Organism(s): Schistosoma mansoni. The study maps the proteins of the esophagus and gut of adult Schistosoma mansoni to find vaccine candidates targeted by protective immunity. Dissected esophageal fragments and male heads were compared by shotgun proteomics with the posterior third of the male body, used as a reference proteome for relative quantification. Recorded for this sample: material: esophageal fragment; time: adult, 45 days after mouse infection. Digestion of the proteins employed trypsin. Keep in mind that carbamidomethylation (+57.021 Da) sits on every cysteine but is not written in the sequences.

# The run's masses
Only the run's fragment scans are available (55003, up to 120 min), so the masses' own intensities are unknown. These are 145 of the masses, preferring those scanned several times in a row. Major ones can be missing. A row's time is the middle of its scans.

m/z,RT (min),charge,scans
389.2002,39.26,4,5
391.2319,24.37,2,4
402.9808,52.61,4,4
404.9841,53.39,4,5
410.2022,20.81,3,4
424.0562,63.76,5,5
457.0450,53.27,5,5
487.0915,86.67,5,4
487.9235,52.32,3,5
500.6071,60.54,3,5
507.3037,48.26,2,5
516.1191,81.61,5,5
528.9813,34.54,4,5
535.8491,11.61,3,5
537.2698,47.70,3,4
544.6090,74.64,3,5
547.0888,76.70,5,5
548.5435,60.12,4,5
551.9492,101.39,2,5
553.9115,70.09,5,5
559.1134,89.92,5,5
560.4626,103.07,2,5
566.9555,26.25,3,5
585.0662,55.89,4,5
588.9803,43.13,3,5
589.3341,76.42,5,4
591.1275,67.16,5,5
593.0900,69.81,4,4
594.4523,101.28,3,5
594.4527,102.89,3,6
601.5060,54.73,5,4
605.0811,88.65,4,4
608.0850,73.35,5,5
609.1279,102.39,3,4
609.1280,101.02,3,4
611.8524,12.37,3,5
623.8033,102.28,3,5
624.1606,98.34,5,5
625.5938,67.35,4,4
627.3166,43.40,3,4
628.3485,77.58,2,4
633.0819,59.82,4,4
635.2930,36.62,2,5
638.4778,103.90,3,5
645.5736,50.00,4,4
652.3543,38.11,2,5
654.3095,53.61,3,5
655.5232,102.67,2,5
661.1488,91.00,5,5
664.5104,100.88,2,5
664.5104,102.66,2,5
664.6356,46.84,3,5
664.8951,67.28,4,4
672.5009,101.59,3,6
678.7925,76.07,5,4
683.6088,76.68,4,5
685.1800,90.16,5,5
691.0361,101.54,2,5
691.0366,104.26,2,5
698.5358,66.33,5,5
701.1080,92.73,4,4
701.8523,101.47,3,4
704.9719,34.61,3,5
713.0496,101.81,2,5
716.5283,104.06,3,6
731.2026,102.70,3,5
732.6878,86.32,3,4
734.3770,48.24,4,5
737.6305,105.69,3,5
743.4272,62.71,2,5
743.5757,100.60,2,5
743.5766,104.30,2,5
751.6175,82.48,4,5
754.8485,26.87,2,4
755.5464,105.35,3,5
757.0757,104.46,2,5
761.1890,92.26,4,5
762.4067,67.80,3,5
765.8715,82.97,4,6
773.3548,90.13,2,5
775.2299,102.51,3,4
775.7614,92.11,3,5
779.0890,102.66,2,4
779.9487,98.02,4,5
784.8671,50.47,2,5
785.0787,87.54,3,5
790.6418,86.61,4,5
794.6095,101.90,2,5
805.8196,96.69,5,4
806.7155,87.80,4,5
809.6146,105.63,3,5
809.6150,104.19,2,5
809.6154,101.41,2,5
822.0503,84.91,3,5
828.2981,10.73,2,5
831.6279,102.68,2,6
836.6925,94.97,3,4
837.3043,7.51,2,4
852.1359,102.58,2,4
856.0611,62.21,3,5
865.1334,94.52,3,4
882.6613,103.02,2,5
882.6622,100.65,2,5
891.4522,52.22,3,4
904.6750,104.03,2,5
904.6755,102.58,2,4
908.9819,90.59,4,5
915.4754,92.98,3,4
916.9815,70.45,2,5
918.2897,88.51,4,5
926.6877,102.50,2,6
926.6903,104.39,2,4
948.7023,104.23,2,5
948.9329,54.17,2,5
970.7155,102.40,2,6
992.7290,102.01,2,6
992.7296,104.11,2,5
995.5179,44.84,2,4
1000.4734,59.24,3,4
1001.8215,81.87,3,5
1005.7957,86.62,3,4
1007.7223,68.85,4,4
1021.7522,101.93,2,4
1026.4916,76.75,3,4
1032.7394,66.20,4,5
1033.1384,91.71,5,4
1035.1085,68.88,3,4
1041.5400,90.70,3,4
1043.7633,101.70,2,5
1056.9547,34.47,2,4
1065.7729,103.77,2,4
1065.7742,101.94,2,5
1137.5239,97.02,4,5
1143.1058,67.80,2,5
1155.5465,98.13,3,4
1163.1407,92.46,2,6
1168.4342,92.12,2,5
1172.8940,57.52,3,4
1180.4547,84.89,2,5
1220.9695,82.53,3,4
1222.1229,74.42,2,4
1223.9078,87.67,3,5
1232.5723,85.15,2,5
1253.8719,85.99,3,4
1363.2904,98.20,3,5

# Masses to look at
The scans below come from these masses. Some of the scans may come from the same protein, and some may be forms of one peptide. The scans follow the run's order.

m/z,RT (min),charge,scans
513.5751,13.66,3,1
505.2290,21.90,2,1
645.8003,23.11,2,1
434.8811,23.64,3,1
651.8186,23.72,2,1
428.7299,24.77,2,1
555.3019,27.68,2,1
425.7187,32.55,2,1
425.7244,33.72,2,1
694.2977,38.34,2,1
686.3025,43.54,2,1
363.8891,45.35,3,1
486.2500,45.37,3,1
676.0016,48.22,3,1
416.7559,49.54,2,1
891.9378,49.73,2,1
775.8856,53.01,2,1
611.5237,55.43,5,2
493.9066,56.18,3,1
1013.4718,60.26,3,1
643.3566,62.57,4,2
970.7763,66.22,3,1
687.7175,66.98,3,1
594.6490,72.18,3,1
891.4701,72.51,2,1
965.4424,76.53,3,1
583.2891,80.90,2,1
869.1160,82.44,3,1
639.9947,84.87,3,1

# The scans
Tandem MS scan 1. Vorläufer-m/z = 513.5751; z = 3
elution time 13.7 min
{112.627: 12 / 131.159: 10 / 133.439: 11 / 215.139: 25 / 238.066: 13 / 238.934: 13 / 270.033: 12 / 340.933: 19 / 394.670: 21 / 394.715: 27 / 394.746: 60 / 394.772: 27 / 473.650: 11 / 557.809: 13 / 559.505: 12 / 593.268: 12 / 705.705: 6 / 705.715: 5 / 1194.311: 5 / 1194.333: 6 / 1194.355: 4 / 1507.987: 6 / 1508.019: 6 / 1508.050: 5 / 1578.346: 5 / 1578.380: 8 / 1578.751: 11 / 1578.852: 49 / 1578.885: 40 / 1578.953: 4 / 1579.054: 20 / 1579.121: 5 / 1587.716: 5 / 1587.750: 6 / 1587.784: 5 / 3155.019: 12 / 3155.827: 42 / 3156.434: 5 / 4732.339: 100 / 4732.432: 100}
Peak annotations: nothing assigned
Peptide call: not identified

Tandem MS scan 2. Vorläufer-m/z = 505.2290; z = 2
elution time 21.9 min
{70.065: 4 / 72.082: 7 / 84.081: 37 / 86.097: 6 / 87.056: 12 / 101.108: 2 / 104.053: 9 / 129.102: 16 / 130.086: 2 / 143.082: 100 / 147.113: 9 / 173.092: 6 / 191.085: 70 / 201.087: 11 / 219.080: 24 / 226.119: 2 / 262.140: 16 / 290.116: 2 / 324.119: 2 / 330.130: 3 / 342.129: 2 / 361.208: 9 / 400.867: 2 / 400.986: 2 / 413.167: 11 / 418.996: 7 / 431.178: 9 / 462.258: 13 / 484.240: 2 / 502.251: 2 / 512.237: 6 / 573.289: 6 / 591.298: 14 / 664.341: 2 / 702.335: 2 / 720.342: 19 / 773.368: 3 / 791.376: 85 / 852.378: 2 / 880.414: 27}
Peak annotations:
ion	m/z
y1 +K	147.113
y2 +D	262.140
y3 +V	361.208
y4 +T	462.258
y5 +E	591.298
y6 +E	720.342
y7 +A	791.376
b2 +SM	219.080
b3 +A	290.116
y1-H2O	129.102
y1-NH3	130.086
y5-H2O	573.289
y6-H2O	702.335
y7-H2O	773.368
a2	191.085
internal-AE-CO	173.092
internal-AE	201.087
internal-AEE	330.130
internal-AEET	431.178
imm(V)	72.082
imm(K-NH3)	84.081
imm(K)	101.108
imm(M)	104.053
Peptide call: SMAEETVDK
Match confidence: 0.99
Next best: -
From: Glycerol-3-phosphate dehydrogenase (A0A3Q0KKE9)

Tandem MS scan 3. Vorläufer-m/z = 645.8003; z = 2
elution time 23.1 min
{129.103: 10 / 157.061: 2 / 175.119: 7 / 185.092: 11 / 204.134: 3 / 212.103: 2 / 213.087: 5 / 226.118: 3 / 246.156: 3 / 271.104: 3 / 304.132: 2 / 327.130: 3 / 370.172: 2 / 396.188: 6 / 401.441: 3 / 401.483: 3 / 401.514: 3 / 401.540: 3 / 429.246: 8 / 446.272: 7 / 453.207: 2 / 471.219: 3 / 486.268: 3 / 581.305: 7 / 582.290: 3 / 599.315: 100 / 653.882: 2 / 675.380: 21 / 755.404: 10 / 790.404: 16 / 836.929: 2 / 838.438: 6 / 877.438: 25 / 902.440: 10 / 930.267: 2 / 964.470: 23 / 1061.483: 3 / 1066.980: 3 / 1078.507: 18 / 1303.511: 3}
Peak annotations:
ion	m/z
y1 +R	175.119
y2 +A	246.156
y4 +SI	446.272
y6 +TQ	675.380
y7 +D	790.404
y8 +S	877.438
y9 +S	964.470
y10 +N	1078.507
b2 +DP	213.087
b3 +N	327.130
y4-NH3	429.246
y10-NH3	1061.483
a2	185.092
internal-PN	212.103
Peptide call: DPNSSDTQSIAR
Match confidence: 0.99
Next best: -
From: Glycerol-3-phosphate dehydrogenase (A0A3Q0KKE9)

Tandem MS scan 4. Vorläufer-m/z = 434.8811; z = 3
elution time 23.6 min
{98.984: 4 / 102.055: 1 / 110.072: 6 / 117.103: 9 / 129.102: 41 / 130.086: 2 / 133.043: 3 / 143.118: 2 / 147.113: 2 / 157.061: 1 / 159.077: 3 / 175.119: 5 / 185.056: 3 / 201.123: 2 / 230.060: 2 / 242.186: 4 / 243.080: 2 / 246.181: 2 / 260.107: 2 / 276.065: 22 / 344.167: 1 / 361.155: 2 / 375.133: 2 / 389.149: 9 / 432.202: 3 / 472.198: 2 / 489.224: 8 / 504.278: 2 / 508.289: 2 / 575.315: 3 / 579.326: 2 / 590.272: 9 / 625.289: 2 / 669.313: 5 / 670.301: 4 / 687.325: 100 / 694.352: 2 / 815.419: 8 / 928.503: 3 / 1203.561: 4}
Peak annotations:
ion	m/z
y1 +R	175.119
y3 +PC	432.202
y4 +G	489.224
y5 +T	590.272
y6 +P	687.325
y6++	344.167
y7 +K	815.419
y8 +L	928.503
y10 +CD	1203.561
b2 +VC	260.107
b3 +D	375.133
y4-NH3	472.198
y6-H2O	669.313
y6-NH3	670.301
internal-TG	159.077
internal-LK	242.186
internal-CD	276.065
internal-CDL	389.149
imm(C(cam))	133.043
Peptide call: VCDLKPTGPCR
Match confidence: 0.99
Next best: -
From: Glycerol-3-phosphate dehydrogenase (A0A3Q0KKE9)

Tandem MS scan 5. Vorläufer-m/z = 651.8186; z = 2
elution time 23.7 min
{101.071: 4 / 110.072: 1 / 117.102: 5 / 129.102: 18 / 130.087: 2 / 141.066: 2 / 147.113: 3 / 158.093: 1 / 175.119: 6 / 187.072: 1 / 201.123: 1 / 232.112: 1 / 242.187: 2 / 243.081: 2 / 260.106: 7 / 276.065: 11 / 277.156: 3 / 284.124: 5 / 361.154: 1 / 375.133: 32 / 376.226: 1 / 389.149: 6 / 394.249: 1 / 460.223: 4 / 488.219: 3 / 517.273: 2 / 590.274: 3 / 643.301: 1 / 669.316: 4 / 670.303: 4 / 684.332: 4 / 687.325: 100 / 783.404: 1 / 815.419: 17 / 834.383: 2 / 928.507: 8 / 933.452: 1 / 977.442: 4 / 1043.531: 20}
Same neutral mass as scan 4, in a different charge state and at about the same time. The peaks in common include that scan's b2, b3, y1, y5, y6, y7 and y8.
Peak annotations:
ion	m/z
y1 +R	175.119
y5	590.274
y6 +P	687.325
y7 +K	815.419
y8 +L	928.507
y9 +D	1043.531
b2 +VC	260.106
b3 +D	375.133
b4 +L	488.219
y1-NH3	158.093
y6-H2O	669.316
y6-NH3	670.303
a2	232.112
a4	460.223
precursor-NH3++	643.301
internal-LK	242.187
internal-CD	276.065
internal-CDL	389.149
Peptide call: VCDLKPTGPCR
Match confidence: 0.99
Next best: -
From: Glycerol-3-phosphate dehydrogenase (A0A3Q0KKE9)

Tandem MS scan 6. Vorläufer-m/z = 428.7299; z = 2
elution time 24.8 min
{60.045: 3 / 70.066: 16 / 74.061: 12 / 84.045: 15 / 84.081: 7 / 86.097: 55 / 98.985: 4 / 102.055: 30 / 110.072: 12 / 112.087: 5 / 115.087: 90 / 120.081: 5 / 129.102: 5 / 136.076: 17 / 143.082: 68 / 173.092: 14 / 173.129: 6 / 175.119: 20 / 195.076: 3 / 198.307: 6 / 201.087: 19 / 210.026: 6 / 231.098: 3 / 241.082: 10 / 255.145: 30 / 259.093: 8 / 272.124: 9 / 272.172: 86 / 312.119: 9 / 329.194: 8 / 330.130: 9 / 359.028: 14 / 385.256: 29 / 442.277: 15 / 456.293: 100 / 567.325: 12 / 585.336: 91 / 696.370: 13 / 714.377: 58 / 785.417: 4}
Peak annotations:
ion	m/z
y1 +R	175.119
y2 +P	272.172
y3 +L	385.256
y4 +A	456.293
y5 +E	585.336
y6 +E	714.377
y7 +A	785.417
b2 +AA	143.082
b3 +E	272.124
y2-NH3	255.145
y5-H2O	567.325
y6-H2O	696.370
a2	115.087
internal-AE-CO	173.092
internal-AE	201.087
internal-EE-CO	231.098
internal-EE-H2O	241.082
internal-EE	259.093
internal-AEE-H2O	312.119
internal-AEE	330.130
imm(P)	70.066
imm(E-H2O)	84.045
imm(L/I)	86.097
imm(E)	102.055
imm(R-NH3)	112.087
Peptide call: AAEEALPR
Match confidence: 0.99
Next best: -
From: Glycerol-3-phosphate dehydrogenase (A0A3Q0KKE9)

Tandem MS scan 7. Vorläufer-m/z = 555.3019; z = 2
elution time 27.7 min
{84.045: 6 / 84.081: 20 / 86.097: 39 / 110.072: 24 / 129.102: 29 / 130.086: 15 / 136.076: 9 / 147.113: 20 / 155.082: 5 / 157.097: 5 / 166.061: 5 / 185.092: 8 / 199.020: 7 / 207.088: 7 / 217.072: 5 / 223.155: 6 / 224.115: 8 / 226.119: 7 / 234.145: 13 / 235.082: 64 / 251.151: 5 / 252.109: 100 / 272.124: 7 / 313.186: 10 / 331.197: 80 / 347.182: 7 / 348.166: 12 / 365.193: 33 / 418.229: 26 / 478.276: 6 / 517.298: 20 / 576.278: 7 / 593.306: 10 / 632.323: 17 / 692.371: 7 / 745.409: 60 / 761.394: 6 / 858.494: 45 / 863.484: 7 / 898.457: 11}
Peak annotations:
ion	m/z
y1 +K	147.113
y2 +S	234.145
y3 +P	331.197
y4 +S	418.229
y5 +V	517.298
y6 +D	632.323
y7 +I	745.409
y8 +I	858.494
b2 +NH	252.109
b3 +I	365.193
b4 +I	478.276
b5 +D	593.306
b6 +V	692.371
y1-H2O	129.102
y1-NH3	130.086
y3-H2O	313.186
b2-NH3	235.082
b3-H2O	347.182
b3-NH3	348.166
b5-NH3	576.278
b7-H2O	761.394
a2	224.115
internal-SP-CO	157.097
internal-SP	185.092
internal-HI-CO	223.155
internal-HI	251.151
internal-SPS	272.124
imm(K-NH3)	84.081
imm(L/I)	86.097
imm(H)	110.072
Peptide call: NHIIDVSPSK
Match confidence: 0.99
Next best: -
From: Glycerol-3-phosphate dehydrogenase (A0A3Q0KKE9)

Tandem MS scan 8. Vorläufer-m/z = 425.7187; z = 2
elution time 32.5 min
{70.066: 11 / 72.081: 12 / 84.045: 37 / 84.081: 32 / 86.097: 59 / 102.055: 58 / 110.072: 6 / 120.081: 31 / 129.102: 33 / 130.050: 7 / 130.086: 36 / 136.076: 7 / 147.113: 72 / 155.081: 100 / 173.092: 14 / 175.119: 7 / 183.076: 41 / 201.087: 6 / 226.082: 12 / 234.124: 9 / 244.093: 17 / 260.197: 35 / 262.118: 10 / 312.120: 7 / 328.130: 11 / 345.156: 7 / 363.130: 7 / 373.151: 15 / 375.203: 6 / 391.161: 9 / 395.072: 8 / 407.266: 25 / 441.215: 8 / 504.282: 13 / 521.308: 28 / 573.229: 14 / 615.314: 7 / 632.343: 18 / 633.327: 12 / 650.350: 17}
Peak annotations:
ion	m/z
y1 +K	147.113
y2 +L	260.197
y3 +F	407.266
y4 +N	521.308
y5 +E	650.350
b2 +EA	201.087
y1-H2O	129.102
y1-NH3	130.086
y4-NH3	504.282
y5-H2O	632.343
y5-NH3	633.327
b2-H2O	183.076
b3-H2O	312.120
b5-H2O	573.229
a1	102.055
a2	173.092
internal-EN-H2O	226.082
internal-NF-CO	234.124
internal-EN	244.093
internal-NF	262.118
internal-ENF-H2O	373.151
internal-NFL	375.203
internal-ENF	391.161
imm(E-H2O)	84.045
imm(K-NH3)	84.081
imm(L/I)	86.097
imm(F)	120.081
Peptide call: EAENFLK
Match confidence: 0.99
Next best: -
From: Glycerol-3-phosphate dehydrogenase (A0A3Q0KKE9)

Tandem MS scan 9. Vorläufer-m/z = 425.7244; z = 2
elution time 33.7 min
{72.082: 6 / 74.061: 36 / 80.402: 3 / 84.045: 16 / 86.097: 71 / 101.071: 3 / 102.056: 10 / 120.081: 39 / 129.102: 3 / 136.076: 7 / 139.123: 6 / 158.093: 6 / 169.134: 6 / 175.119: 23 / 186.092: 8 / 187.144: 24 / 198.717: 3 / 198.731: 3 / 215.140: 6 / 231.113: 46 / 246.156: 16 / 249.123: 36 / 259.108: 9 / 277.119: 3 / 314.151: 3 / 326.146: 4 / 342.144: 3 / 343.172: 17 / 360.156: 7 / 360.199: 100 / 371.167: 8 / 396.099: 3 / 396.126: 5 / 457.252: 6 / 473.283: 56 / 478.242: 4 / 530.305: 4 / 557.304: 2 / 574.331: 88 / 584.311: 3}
Peak annotations:
ion	m/z
y1 +R	175.119
y2 +A	246.156
y3 +N	360.199
y4 +I	473.283
y5 +T	574.331
b2 +EF	277.119
y1-NH3	158.093
y3-NH3	343.172
y5-NH3	557.304
b2-H2O	259.108
b3-H2O	360.156
a1	102.056
a2	249.123
internal-TI-CO	187.144
internal-TI	215.140
imm(T)	74.061
imm(E-H2O)	84.045
imm(L/I)	86.097
imm(F)	120.081
Peptide call: EFTINAR
Match confidence: 0.99
Next best: -
From: Glycerol-3-phosphate dehydrogenase (A0A3Q0KKE9)

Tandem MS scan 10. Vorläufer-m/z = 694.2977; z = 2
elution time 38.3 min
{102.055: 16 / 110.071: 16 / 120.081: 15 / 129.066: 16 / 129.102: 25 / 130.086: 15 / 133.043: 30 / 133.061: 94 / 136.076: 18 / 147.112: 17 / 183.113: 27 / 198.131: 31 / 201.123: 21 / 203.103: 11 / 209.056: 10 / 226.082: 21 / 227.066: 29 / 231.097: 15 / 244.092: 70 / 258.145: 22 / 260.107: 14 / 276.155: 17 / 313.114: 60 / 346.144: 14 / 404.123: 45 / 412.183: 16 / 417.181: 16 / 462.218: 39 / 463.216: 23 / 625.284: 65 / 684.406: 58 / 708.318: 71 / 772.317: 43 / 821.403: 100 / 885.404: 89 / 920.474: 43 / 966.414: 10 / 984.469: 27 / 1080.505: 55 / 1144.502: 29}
Peak annotations:
ion	m/z
y1 +K	147.112
y2 +E	276.155
y4 +GE	462.218
y5 +Y	625.284
y6 +M[+15.9949]	772.317
y7 +L	885.404
y8 +V	984.469
y9 +C	1144.502
b2 +DQ	244.092
b3 +C	404.123
y1-H2O	129.102
y1-NH3	130.086
y2-H2O	258.145
y6-CH4SO	708.318
y7-CH4SO	821.403
y8-CH4SO	920.474
y9-CH4SO	1080.505
b2-H2O	226.082
b2-NH3	227.066
internal-CV	260.107
imm(E)	102.055
imm(C(cam))	133.043
imm(Y)	136.076
Peptide call: DQCVLM[+15.9949]YGEEK
Match confidence: 0.99
Next best: -
From: Cytochrome c oxidase copper chaperone (A0A5K4EZL7)

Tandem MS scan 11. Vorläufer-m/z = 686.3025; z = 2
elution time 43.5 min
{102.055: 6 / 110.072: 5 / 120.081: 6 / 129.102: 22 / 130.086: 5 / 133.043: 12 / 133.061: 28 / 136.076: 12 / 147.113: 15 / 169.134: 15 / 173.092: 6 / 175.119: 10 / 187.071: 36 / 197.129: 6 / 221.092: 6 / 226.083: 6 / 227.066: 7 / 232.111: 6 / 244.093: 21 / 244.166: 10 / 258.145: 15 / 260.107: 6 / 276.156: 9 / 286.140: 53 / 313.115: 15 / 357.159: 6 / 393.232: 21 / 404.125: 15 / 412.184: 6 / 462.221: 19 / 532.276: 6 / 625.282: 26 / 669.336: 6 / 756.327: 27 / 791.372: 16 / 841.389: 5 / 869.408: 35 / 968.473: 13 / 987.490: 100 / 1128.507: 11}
Against scan 10, the neutral mass is about 15.99 Da lighter. The peaks in common include that scan's b2, b3, y1, y2, y4 and y5. Shifted by that mass: that scan's y6 to 756.327, y7 to 869.408, y8 to 968.473, y9 to 1128.507.
Peak annotations:
ion	m/z
y1 +K	147.113
y2 +E	276.156
y4 +GE	462.221
y5 +Y	625.282
y6 +M	756.327
y7 +L	869.408
y8 +V	968.473
y9 +C	1128.507
b2 +DQ	244.093
b3 +C	404.125
y1-H2O	129.102
y1-NH3	130.086
y2-H2O	258.145
b2-H2O	226.083
b2-NH3	227.066
imm(E)	102.055
imm(C(cam))	133.043
imm(Y)	136.076
Peptide call: DQCVLMYGEEK
Match confidence: 0.99
Next best: -
From: Cytochrome c oxidase copper chaperone (A0A5K4EZL7)

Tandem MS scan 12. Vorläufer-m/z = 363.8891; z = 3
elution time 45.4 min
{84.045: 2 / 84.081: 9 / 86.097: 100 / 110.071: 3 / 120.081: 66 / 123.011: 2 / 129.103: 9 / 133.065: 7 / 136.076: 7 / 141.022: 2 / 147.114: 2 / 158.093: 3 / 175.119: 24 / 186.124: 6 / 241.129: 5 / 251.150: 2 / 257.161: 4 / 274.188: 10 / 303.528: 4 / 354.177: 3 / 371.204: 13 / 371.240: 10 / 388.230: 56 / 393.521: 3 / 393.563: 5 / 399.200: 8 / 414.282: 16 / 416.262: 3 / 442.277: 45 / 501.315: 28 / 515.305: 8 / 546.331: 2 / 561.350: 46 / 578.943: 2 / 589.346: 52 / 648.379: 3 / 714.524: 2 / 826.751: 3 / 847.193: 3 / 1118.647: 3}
Peak annotations:
ion	m/z
y1 +R	175.119
y2 +V	274.188
y3 +N	388.230
y4 +L	501.315
y5 +F	648.379
b3 +TRL	371.240
b3++	186.124
b4 +A	442.277
b5 +F	589.346
y1-NH3	158.093
y2-NH3	257.161
y3-NH3	371.204
b2-NH3	241.129
a4	414.282
a5	561.350
imm(L/I)	86.097
imm(F)	120.081
Peptide call: TRLAFLNVR
Match confidence: 0.99
Next best: -
From: Glycerol-3-phosphate dehydrogenase (A0A3Q0KKE9)

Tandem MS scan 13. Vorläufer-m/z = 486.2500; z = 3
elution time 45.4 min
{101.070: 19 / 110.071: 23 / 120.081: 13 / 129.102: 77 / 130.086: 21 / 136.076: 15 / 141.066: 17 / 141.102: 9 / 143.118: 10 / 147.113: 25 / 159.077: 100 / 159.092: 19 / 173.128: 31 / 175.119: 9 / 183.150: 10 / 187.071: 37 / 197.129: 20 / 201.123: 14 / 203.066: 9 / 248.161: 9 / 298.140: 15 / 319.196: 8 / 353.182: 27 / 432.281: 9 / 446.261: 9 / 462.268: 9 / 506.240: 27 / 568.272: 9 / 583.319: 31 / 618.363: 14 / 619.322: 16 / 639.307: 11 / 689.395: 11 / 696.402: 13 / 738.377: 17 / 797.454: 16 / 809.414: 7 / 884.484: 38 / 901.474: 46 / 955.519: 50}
Peak annotations:
ion	m/z
y1 +K	147.113
y4 +EVA	446.261
y5 +H	583.319
y6 +I	696.402
y7 +T	797.454
y8 +S	884.484
y9 +A	955.519
b2 +DA	187.071
b10++	506.240
y1-H2O	129.102
y1-NH3	130.086
y2-NH3	201.123
a2	159.077
internal-DS	203.066
imm(H)	110.071
Peptide call: DADSIASTIHEVAK
Match confidence: 0.99
Next best: -
From: Serine/threonine-protein kinase DDB_G0282963 (A0A3Q0KVL5)

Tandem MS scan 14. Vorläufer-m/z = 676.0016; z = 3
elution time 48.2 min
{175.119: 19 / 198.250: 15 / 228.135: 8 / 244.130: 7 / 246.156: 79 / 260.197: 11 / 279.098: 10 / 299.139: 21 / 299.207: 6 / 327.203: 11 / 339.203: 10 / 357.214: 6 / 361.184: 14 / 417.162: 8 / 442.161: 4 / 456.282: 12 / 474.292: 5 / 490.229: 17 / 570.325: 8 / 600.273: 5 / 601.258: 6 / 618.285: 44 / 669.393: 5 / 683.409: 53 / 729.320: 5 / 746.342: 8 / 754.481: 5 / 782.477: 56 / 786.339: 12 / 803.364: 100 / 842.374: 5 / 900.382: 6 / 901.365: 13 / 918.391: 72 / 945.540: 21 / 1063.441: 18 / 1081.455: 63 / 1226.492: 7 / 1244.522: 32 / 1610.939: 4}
Peak annotations:
ion	m/z
y1 +R	175.119
y2 +A	246.156
y3 +D	361.184
y4 +E	490.229
y5 +Q	618.285
y6 +Q	746.342
y7 +G	803.364
y8 +D	918.391
y9 +Y	1081.455
y10 +Y	1244.522
b2 +DK	244.130
b3 +L	357.214
b4 +V	456.282
b6 +GG	570.325
b7 +L	683.409
b8 +V	782.477
b9 +Y	945.540
y5-H2O	600.273
y5-NH3	601.258
y6-NH3	729.320
y7-NH3	786.339
y8-H2O	900.382
y8-NH3	901.365
y9-H2O	1063.441
b3-H2O	339.203
a8	754.481
internal-GGL	228.135
internal-YD	279.098
internal-LVGG	327.203
internal-YYD	442.161
Peptide call: DKLVGGLVYYDGQQEDAR
Match confidence: 0.99
Next best: -
From: Glycerol-3-phosphate dehydrogenase (A0A3Q0KKE9)

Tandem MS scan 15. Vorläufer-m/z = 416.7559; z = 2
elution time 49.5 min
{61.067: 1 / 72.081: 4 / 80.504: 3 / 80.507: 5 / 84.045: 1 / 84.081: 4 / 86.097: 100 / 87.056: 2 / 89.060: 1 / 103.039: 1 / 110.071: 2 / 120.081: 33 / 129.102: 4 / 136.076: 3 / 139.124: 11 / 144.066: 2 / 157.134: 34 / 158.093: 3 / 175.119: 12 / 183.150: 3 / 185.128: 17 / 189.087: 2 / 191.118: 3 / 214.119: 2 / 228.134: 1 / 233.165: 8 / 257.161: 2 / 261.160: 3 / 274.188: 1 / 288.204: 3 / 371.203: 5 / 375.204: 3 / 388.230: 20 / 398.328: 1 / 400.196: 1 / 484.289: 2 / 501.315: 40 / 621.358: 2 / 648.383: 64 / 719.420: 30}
Relative to scan 12, the neutral mass is about 257.15 Da lighter. The peaks in common include scan 12's y1, y2, y3, y4 and y5. Shifted by that mass: scan 12's b4 to 185.128 (b2 here).
Peak annotations:
ion	m/z
y1 +R	175.119
y2 +V	274.188
y3 +N	388.230
y4 +L	501.315
y5 +F	648.383
y6 +A	719.420
b2 +LA	185.128
y1-NH3	158.093
y2-NH3	257.161
y3-NH3	371.203
y4-NH3	484.289
a2	157.134
internal-NV	214.119
internal-LN	228.134
internal-FL-CO	233.165
internal-FL	261.160
internal-FLN	375.204
imm(V)	72.081
imm(L/I)	86.097
imm(N)	87.056
imm(F)	120.081
Peptide call: LAFLNVR
Match confidence: 0.99
Next best: -
From: Glycerol-3-phosphate dehydrogenase (A0A3Q0KKE9)

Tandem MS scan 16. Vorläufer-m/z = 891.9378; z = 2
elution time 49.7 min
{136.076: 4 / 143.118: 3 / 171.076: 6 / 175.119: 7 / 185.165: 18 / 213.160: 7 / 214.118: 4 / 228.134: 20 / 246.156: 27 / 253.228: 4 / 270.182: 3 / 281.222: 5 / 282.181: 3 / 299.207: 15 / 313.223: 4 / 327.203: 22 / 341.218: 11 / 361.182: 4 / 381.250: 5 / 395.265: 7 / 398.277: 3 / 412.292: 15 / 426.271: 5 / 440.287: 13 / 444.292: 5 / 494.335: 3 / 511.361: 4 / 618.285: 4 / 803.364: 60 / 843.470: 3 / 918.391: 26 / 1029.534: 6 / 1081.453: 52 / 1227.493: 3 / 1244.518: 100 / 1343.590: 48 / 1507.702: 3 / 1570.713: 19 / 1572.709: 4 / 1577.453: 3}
Against scan 14, this peptide measures about 243.12 Da lighter. The peaks in common include scan 14's y1, y2, y3, y5, y7, y8, y9 and y10. Moved by the same mass: scan 14's b4 to 213.160 (b2 here), b6 to 327.203 (b4 here), b7 to 440.287 (b5 here).
Peak annotations:
ion	m/z
y1 +R	175.119
y2 +A	246.156
y3 +D	361.182
y5 +QE	618.285
y7 +GQ	803.364
y8 +D	918.391
y9 +Y	1081.453
y10 +Y	1244.518
y11 +V	1343.590
y14 +GGL	1570.713
b2 +LV	213.160
b3 +G	270.182
b4 +G	327.203
b5 +L	440.287
y10-NH3	1227.493
a2	185.165
a4	299.207
a5	412.292
internal-VGG	214.118
internal-GGL	228.134
imm(Y)	136.076
Peptide call: LVGGLVYYDGQQEDAR
Match confidence: 0.99
Next best: -
From: Glycerol-3-phosphate dehydrogenase (A0A3Q0KKE9)

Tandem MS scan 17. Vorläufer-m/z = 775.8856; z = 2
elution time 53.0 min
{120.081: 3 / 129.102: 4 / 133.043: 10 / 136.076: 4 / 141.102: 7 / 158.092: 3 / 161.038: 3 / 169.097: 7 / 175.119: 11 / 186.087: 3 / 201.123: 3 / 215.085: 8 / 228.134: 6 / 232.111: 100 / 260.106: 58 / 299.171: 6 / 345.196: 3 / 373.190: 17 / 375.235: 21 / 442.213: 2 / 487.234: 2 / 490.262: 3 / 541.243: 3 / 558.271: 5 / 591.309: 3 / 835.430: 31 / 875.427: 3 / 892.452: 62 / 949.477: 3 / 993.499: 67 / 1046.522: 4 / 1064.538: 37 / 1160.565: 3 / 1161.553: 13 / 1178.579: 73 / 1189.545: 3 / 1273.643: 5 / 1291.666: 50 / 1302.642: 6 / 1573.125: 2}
Peak annotations:
ion	m/z
y1 +R	175.119
y3 +SI	375.235
y4 +D	490.262
y5 +T	591.309
y7 +PF	835.430
y8 +G	892.452
y9 +T	993.499
y10 +A	1064.538
y11 +N	1178.579
y12 +I	1291.666
b2 +CV	260.106
b3 +I	373.190
b4 +N	487.234
b5 +A	558.271
y1-NH3	158.092
y8-NH3	875.427
y10-H2O	1046.522
y11-H2O	1160.565
y11-NH3	1161.553
y12-H2O	1273.643
b5-NH3	541.243
a1	133.043
a2	232.111
a3	345.196
internal-NA	186.087
internal-SI	201.123
internal-IN	228.134
internal-INA	299.171
imm(F)	120.081
Peptide call: CVINATGPFTDSIR
Match confidence: 0.99
Next best: -
From: Glycerol-3-phosphate dehydrogenase (A0A3Q0KKE9)

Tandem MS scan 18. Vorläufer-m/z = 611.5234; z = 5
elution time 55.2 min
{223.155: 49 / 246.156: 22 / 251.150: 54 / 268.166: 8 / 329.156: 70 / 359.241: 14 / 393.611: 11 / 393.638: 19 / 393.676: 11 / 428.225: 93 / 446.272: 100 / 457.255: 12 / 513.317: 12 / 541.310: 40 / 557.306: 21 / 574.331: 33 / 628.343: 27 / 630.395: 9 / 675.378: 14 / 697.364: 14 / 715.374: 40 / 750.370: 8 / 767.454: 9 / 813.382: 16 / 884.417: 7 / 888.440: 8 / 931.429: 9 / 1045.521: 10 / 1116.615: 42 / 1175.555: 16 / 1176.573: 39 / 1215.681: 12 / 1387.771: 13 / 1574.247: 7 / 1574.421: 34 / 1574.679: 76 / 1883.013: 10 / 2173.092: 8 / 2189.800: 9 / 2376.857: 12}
Compared with scan 3, the neutral mass is about 1762.99 Da heavier. Recurring here: that scan's y2, y4 and y6.
Peak annotations:
ion	m/z
y2 +AR	246.156
y3 +I	359.241
y4 +S	446.272
y5 +Q	574.331
y6 +T	675.378
b3 +RGD	329.156
b4 +V	428.225
b5 +L	541.310
b6 +S	628.343
b7 +S	715.374
y5-NH3	557.306
b7-H2O	697.364
a5	513.317
Peptide call: RGDVLSSWAGIRPLVRDPNSSDTQSIAR
Match confidence: 0.90
Next best: -
From: Glycerol-3-phosphate dehydrogenase (A0A3Q0KKE9)
Apparently also in the isolation window: HLPVATVFTTHATLLGR, 3+, precursor 612.02. Ions: b2 251.150, y6 630.395, y7 767.454, y10 1116.615, y11 1215.681, y13 1387.771

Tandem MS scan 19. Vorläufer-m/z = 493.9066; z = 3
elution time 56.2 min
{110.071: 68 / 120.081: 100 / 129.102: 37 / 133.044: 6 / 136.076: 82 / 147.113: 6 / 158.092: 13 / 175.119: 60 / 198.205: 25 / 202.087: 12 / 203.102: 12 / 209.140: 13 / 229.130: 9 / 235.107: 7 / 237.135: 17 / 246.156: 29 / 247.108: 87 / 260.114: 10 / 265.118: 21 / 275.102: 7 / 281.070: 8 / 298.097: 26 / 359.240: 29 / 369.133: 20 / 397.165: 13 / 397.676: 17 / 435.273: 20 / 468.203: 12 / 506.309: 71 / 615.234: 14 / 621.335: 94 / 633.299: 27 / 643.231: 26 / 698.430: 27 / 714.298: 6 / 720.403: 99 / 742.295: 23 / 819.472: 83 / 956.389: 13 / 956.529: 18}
Peak annotations:
ion	m/z
y1 +R	175.119
y2 +A	246.156
y3 +L	359.240
y4 +F	506.309
y5 +D	621.335
y6 +V	720.403
y7 +V	819.472
y8 +H	956.529
y1-NH3	158.092
y2-NH3	229.130
b2-H2O	275.102
b5-H2O	643.231
b6-H2O	742.295
b8-H2O	956.389
a2	265.118
internal-HV-CO	209.140
internal-YA	235.107
internal-HV	237.135
internal-CH	298.097
internal-ACH	369.133
internal-CHV	397.165
internal-ACHV	468.203
imm(H)	110.071
imm(F)	120.081
imm(C(cam))	133.044
imm(Y)	136.076
Peptide call: EYACHVVDFLAR
Match confidence: 0.99
Next best: -
From: Glycerol-3-phosphate dehydrogenase (A0A3Q0KKE9)

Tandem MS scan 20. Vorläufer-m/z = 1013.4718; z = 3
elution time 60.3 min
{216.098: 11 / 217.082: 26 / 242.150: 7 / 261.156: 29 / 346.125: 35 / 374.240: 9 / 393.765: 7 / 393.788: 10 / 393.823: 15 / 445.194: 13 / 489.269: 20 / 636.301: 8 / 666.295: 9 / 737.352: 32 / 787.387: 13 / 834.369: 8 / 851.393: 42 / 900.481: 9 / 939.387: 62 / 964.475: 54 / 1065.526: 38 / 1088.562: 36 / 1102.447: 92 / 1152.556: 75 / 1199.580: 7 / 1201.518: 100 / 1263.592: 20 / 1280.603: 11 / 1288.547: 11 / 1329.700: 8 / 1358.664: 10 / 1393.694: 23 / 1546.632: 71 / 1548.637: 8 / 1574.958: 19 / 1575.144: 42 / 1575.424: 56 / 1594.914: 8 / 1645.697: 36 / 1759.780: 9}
Peak annotations:
ion	m/z
y2 +NK	261.156
y3 +I	374.240
y4 +D	489.269
y5 +M[+15.9949]	636.301
y6 +T	737.352
y7 +N	851.393
y8 +L	964.475
y9 +T	1065.526
y10 +S	1152.556
y11 +Q	1280.603
y12 +L	1393.694
b5	666.295
b8 +SGE	939.387
b9 +Y	1102.447
b10 +V	1201.518
b11 +S	1288.547
b13 +EE	1546.632
b14 +V	1645.697
y7-NH3	834.369
y8-CH4SO	900.481
y10-CH4SO	1088.562
y11-NH3	1263.592
y12-CH4SO	1329.700
internal-QS	216.098
internal-ES	217.082
internal-LQ	242.150
internal-SEE	346.125
internal-VSEE	445.194
Peptide call: KFCTESGEYVSEEVLQSTLNTM[+15.9949]DINK
Match confidence: 0.99
Next best: -
From: Glycerol-3-phosphate dehydrogenase (A0A3Q0KKE9)

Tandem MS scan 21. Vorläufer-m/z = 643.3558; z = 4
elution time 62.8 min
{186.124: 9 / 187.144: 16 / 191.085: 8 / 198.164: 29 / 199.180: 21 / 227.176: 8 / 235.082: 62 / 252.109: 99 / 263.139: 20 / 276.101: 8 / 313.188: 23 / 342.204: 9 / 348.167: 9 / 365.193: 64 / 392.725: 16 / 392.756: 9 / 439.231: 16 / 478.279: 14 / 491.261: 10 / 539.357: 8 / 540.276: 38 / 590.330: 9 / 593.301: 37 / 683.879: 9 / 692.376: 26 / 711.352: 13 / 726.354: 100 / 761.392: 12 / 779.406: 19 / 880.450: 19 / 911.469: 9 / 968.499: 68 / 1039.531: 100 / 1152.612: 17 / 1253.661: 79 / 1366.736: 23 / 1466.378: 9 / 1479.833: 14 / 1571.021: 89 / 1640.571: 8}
Against scan 7, the neutral mass is about 1460.80 Da heavier. Shared peaks include scan 7's b2, b3, b4, b5 and b6.
Peak annotations:
ion	m/z
y3 +TYR	439.231
y4 +T	540.276
y5 +W	726.354
y7 +GK	911.469
y8 +G	968.499
y9 +A	1039.531
y10 +I	1152.612
y11 +T	1253.661
y12 +I	1366.736
y12++	683.879
y13 +L	1479.833
b2 +NH	252.109
b3 +I	365.193
b4 +I	478.279
b5 +D	593.301
b6 +V	692.376
b7 +S	779.406
b2-NH3	235.082
b3-NH3	348.167
b7-H2O	761.392
internal-GK	186.124
internal-II-CO	199.180
internal-II	227.176
internal-PSK	313.188
internal-IID	342.204
internal-PSKLI	539.357
Peptide call: NHIIDVSPSKLITIAGGKWTTYR
Match confidence: 0.99
Next best: -
From: Glycerol-3-phosphate dehydrogenase (A0A3Q0KKE9)

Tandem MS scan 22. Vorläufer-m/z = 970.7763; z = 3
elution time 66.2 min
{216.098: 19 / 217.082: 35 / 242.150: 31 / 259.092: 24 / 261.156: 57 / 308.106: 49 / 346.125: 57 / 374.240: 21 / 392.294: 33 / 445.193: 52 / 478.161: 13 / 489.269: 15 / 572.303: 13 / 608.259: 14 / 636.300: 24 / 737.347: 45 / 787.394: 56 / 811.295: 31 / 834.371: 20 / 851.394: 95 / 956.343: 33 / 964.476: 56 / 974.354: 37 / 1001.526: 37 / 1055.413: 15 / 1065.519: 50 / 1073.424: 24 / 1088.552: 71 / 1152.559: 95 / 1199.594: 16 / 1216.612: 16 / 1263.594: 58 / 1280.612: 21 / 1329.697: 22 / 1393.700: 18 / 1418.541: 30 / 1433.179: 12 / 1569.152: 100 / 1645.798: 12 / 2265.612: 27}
Relative to scan 20, the neutral mass is about 128.09 Da lighter. The peaks in common include scan 20's y5, y6, y7, y8, y9, y10, y11 and y12. Shifted by that mass: scan 20's b8 to 811.295 (b7 here), b9 to 974.354 (b8 here), b10 to 1073.424 (b9 here), b13 to 1418.541 (b12 here).
Peak annotations:
ion	m/z
y2 +NK	261.156
y3 +I	374.240
y4 +D	489.269
y5 +M[+15.9949]	636.300
y6 +T	737.347
y7 +N	851.394
y8 +L	964.476
y9 +T	1065.519
y10 +S	1152.559
y11 +Q	1280.612
y12 +L	1393.700
b2 +FC	308.106
b7	811.295
b8 +Y	974.354
b9 +V	1073.424
b12 +SEE	1418.541
y5-CH4SO	572.303
y7-CH4SO	787.394
y7-NH3	834.371
y9-CH4SO	1001.526
y10-CH4SO	1088.552
y11-CH4SO	1216.612
y11-NH3	1263.594
y12-CH4SO	1329.697
b8-H2O	956.343
b9-H2O	1055.413
internal-QS	216.098
internal-ES	217.082
internal-LQ	242.150
internal-EE	259.092
internal-SEE	346.125
internal-VSEE	445.193
internal-CTES	478.161
Peptide call: FCTESGEYVSEEVLQSTLNTM[+15.9949]DINK
Match confidence: 0.99
Next best: -
From: Glycerol-3-phosphate dehydrogenase (A0A3Q0KKE9)

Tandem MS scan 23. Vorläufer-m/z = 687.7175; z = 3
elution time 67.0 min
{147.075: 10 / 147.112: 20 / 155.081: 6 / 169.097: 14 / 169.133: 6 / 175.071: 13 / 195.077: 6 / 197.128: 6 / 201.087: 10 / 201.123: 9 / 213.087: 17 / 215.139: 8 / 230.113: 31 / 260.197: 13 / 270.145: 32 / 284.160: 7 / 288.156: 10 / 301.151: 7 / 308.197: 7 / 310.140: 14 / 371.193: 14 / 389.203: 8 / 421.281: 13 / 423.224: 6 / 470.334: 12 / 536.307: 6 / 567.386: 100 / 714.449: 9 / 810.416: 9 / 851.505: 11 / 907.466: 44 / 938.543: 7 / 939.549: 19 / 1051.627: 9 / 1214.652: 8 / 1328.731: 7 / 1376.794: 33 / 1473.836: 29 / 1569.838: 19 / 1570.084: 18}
Peak annotations:
ion	m/z
y1 +K	147.112
y2 +I	260.197
y4 +PL	470.334
y5 +P	567.386
y6 +F	714.449
y7 +H	851.505
y8 +S	938.543
y9 +L	1051.627
y12 +PDL	1376.794
y13 +P	1473.836
b2 +SS	175.071
b3 +L	288.156
b4 +T	389.203
b3-H2O	270.145
b4-H2O	371.193
a2	147.075
internal-AP	169.097
internal-LT-H2O	197.128
internal-SL	201.123
internal-PD	213.087
internal-LT	215.139
internal-TQ	230.113
internal-TQA	301.151
internal-PPL	308.197
internal-PPD	310.140
internal-PPLI	421.281
internal-PPDL	423.224
internal-PPDLL	536.307
Peptide call: SSLTQAPPDLLSHFPPLIK
Match confidence: 0.99
Next best: -
From: Serine/threonine-protein kinase DDB_G0282963 (A0A3Q0KVL5)

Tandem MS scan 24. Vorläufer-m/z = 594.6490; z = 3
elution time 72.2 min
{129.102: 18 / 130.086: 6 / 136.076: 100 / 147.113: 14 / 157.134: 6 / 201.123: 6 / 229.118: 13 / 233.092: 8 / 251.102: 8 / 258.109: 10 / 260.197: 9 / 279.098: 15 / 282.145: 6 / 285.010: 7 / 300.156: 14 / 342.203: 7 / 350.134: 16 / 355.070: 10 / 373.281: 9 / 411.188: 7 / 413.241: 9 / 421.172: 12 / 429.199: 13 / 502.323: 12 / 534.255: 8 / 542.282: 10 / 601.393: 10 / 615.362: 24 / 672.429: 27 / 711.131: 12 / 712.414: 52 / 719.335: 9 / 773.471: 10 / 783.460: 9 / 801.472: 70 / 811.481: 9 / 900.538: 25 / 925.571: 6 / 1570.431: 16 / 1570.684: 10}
Peak annotations:
ion	m/z
y1 +K	147.113
y2 +I	260.197
y3 +I	373.281
y4 +E	502.323
y5 +V	601.393
y6 +A	672.429
y7 +E	801.472
y8 +V	900.538
b2 +YD	279.098
b3 +A	350.134
b4 +A	421.172
b5 +I	534.255
b7 +AN	719.335
y1-H2O	129.102
y1-NH3	130.086
y7-H2O	783.460
a2	251.102
internal-VE-CO	201.123
internal-VE	229.118
internal-DAA	258.109
internal-VEA-H2O	282.145
internal-VEA	300.156
internal-VEI	342.203
internal-AVEI	413.241
internal-EAVE	429.199
imm(Y)	136.076
Peptide call: YDAAIANYVEAVEIIK
Match confidence: 0.99
Next best: -
From: Glycerol-3-phosphate dehydrogenase (A0A3Q0KKE9)

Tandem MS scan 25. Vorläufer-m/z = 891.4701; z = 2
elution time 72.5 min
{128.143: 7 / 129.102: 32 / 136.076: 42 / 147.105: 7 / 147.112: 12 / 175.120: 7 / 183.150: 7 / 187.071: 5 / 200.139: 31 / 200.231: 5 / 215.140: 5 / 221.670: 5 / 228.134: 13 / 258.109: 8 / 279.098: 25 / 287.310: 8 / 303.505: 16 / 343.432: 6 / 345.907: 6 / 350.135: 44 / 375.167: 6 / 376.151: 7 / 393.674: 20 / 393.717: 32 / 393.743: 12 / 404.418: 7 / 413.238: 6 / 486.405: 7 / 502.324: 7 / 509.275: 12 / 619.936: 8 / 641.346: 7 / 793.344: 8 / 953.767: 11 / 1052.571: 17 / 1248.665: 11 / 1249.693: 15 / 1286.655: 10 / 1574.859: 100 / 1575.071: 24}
Same neutral mass as scan 24, in a different charge state and at about the same time. The peaks in common include scan 24's b2, b3, y1 and y4.
Peak annotations:
ion	m/z
y1 +K	147.112
y4 +EII	502.324
b2 +YD	279.098
b3 +A	350.135
y1-H2O	129.102
internal-DAA	258.109
internal-AVEI	413.238
imm(Y)	136.076
Peptide call: YDAAIANYVEAVEIIK
Match confidence: 0.90
Next best: -
From: Glycerol-3-phosphate dehydrogenase (A0A3Q0KKE9)

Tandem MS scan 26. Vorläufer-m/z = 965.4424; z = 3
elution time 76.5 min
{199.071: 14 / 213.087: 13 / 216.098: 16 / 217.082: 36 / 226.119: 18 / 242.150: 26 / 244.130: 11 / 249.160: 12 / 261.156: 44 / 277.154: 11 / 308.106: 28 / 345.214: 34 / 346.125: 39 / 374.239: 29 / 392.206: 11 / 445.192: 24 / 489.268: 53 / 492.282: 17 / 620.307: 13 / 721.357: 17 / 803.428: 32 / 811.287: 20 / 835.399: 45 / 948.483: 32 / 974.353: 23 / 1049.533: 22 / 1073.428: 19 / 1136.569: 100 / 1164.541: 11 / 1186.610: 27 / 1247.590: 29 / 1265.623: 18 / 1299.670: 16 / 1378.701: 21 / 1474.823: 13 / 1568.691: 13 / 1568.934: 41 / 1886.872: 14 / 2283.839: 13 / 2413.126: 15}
Relative to scan 22, this peptide measures about 16.00 Da lighter. Recurring here: scan 22's b2, b7, b8, b9, y2, y3 and y4. Shifted by that mass: scan 22's y5 to 620.307, y6 to 721.357, y7 to 835.399, y8 to 948.483, y9 to 1049.533.
Peak annotations:
ion	m/z
y2 +NK	261.156
y3 +I	374.239
y4 +D	489.268
y5 +M	620.307
y6 +T	721.357
y7 +N	835.399
y8 +L	948.483
y9 +T	1049.533
y10 +S	1136.569
b2 +FC	308.106
b7	811.287
b8 +Y	974.353
b9 +V	1073.428
y2-NH3	244.130
y11-NH3	1247.590
internal-ES-H2O	199.071
internal-QS	216.098
internal-ES	217.082
internal-LQ	242.150
internal-SEE	346.125
internal-VSEE	445.192
Peptide call: FCTESGEYVSEEVLQSTLNTMDINK
Match confidence: 0.99
Next best: -
From: Glycerol-3-phosphate dehydrogenase (A0A3Q0KKE9)

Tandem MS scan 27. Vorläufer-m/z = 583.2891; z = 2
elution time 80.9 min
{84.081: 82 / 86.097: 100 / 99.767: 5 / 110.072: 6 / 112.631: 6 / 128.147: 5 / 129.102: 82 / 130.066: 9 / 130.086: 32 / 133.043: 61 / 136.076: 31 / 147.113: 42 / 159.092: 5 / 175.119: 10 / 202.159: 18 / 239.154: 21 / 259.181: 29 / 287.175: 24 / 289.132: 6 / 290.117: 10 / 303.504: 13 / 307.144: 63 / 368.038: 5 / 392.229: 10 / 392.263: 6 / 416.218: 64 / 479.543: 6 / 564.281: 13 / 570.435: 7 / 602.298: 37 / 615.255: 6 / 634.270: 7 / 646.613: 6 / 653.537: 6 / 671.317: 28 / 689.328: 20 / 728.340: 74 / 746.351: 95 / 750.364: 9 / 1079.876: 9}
Peak annotations:
ion	m/z
y1 +K	147.113
y2 +C	307.144
y6	750.364
b3 +[+42.0106]-M[+15.9949]LI	416.218
y1-H2O	129.102
y1-NH3	130.086
y2-H2O	289.132
y2-NH3	290.117
imm(K-NH3)	84.081
imm(L/I)	86.097
imm(C(cam))	133.043
Peptide call: [+42.0106]-M[+15.9949]LISNKNCK
Match confidence: 0.90
Next best: -
From: receptor protein-tyrosine kinase (A0A5K4EX24)

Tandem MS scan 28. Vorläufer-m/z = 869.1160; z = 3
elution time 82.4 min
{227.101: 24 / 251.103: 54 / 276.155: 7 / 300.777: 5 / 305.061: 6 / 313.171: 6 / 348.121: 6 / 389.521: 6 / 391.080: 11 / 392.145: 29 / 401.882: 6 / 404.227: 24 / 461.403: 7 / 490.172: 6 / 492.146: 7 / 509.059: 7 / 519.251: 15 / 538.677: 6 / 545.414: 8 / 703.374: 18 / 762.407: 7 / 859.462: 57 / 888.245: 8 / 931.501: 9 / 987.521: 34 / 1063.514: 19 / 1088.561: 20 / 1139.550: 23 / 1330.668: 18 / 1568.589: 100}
Peak annotations:
ion	m/z
y4	404.227
y5 +D	519.251
y7 +AL	703.374
y9 +GV	859.462
y11 +GA	987.521
y12 +T	1088.561
y16	1330.668
b10	1063.514
Peptide call: MASGELFDVLVIGGGATGAGVALDAASR
Match confidence: 0.90
Next best: -
From: Glycerol-3-phosphate dehydrogenase (A0A3Q0KKE9)

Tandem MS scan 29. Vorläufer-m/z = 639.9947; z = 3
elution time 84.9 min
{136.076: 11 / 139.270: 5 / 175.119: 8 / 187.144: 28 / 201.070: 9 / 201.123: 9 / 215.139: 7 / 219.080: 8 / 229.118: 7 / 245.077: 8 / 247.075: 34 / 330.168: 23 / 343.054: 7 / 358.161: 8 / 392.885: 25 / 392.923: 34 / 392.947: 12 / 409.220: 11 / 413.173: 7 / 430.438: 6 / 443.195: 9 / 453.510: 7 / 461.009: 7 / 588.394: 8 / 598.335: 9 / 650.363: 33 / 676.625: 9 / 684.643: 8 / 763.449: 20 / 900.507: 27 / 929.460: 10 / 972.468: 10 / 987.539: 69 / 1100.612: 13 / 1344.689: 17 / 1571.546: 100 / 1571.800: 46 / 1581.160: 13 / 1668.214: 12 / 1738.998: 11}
Peak annotations:
ion	m/z
y1 +R	175.119
y3 +SF	409.220
y5 +LQ	650.363
y6 +L	763.449
y7 +H	900.507
y8 +S	987.539
y11 +DEI	1344.689
b2 +MD	247.075
b4-H2O	443.195
a2	219.080
internal-DLT	330.168
internal-IDE	358.161
Peptide call: MDLTIDEISHLLQSFR
Match confidence: 0.99
Next best: -
From: Glycerol-3-phosphate dehydrogenase (A0A3Q0KKE9)

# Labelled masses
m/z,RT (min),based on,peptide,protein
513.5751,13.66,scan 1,unassigned,-
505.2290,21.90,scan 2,SMAEETVDK,Glycerol-3-phosphate dehydrogenase (A0A3Q0KKE9)
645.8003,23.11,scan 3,DPNSSDTQSIAR,Glycerol-3-phosphate dehydrogenase (A0A3Q0KKE9)
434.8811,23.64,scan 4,VCDLKPTGPCR,Glycerol-3-phosphate dehydrogenase (A0A3Q0KKE9)
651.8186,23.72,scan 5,VCDLKPTGPCR,Glycerol-3-phosphate dehydrogenase (A0A3Q0KKE9)
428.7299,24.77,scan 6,AAEEALPR,Glycerol-3-phosphate dehydrogenase (A0A3Q0KKE9)
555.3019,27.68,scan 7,NHIIDVSPSK,Glycerol-3-phosphate dehydrogenase (A0A3Q0KKE9)
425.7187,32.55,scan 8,EAENFLK,Glycerol-3-phosphate dehydrogenase (A0A3Q0KKE9)
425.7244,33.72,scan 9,EFTINAR,Glycerol-3-phosphate dehydrogenase (A0A3Q0KKE9)
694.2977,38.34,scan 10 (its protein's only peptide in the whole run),DQCVLM[+15.9949]YGEEK,Cytochrome c oxidase copper chaperone (A0A5K4EZL7) (rests on one peptide)
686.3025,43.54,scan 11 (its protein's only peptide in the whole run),DQCVLMYGEEK,Cytochrome c oxidase copper chaperone (A0A5K4EZL7) (rests on one peptide)
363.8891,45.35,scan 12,TRLAFLNVR,Glycerol-3-phosphate dehydrogenase (A0A3Q0KKE9)
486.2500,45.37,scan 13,DADSIASTIHEVAK,Serine/threonine-protein kinase DDB_G0282963 (A0A3Q0KVL5)
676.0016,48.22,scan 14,DKLVGGLVYYDGQQEDAR,Glycerol-3-phosphate dehydrogenase (A0A3Q0KKE9)
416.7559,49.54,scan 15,LAFLNVR,Glycerol-3-phosphate dehydrogenase (A0A3Q0KKE9)
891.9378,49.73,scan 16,LVGGLVYYDGQQEDAR,Glycerol-3-phosphate dehydrogenase (A0A3Q0KKE9)
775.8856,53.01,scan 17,CVINATGPFTDSIR,Glycerol-3-phosphate dehydrogenase (A0A3Q0KKE9)
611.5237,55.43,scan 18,RGDVLSSWAGIRPLVRDPNSSDTQSIAR,Glycerol-3-phosphate dehydrogenase (A0A3Q0KKE9)
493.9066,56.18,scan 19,EYACHVVDFLAR,Glycerol-3-phosphate dehydrogenase (A0A3Q0KKE9)
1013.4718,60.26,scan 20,KFCTESGEYVSEEVLQSTLNTM[+15.9949]DINK,Glycerol-3-phosphate dehydrogenase (A0A3Q0KKE9)
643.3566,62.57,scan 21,NHIIDVSPSKLITIAGGKWTTYR,Glycerol-3-phosphate dehydrogenase (A0A3Q0KKE9)
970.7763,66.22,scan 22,FCTESGEYVSEEVLQSTLNTM[+15.9949]DINK,Glycerol-3-phosphate dehydrogenase (A0A3Q0KKE9)
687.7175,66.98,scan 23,SSLTQAPPDLLSHFPPLIK,Serine/threonine-protein kinase DDB_G0282963 (A0A3Q0KVL5)
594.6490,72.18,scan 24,YDAAIANYVEAVEIIK,Glycerol-3-phosphate dehydrogenase (A0A3Q0KKE9)
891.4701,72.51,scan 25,YDAAIANYVEAVEIIK,Glycerol-3-phosphate dehydrogenase (A0A3Q0KKE9)
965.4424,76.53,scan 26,FCTESGEYVSEEVLQSTLNTMDINK,Glycerol-3-phosphate dehydrogenase (A0A3Q0KKE9)
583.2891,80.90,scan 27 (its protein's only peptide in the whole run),[+42.0106]-M[+15.9949]LISNKNCK,receptor protein-tyrosine kinase (A0A5K4EX24) (rests on one peptide)
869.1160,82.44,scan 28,MASGELFDVLVIGGGATGAGVALDAASR,Glycerol-3-phosphate dehydrogenase (A0A3Q0KKE9)
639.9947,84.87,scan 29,MDLTIDEISHLLQSFR,Glycerol-3-phosphate dehydrogenase (A0A3Q0KKE9)

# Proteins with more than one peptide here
- Scans 2, 3, 4, 5, 6, 7, 8, 9, 12, 14, 15, 16, 17, 18, 19, 20, 21, 22, 24, 25, 26, 28 and 29: 20 peptides of Glycerol-3-phosphate dehydrogenase (A0A3Q0KKE9). These scans cover residues 69-96, 215-232, 244-259, 296-316, 409-468, 472-482, 562-573, 575-591, 613-619, 634-649 and 666-691 of its 735 residues.
- Scans 13 and 23: 2 peptides of Serine/threonine-protein kinase DDB_G0282963 (A0A3Q0KVL5). These scans cover residues 176-189 and 570-588 of its 668 residues.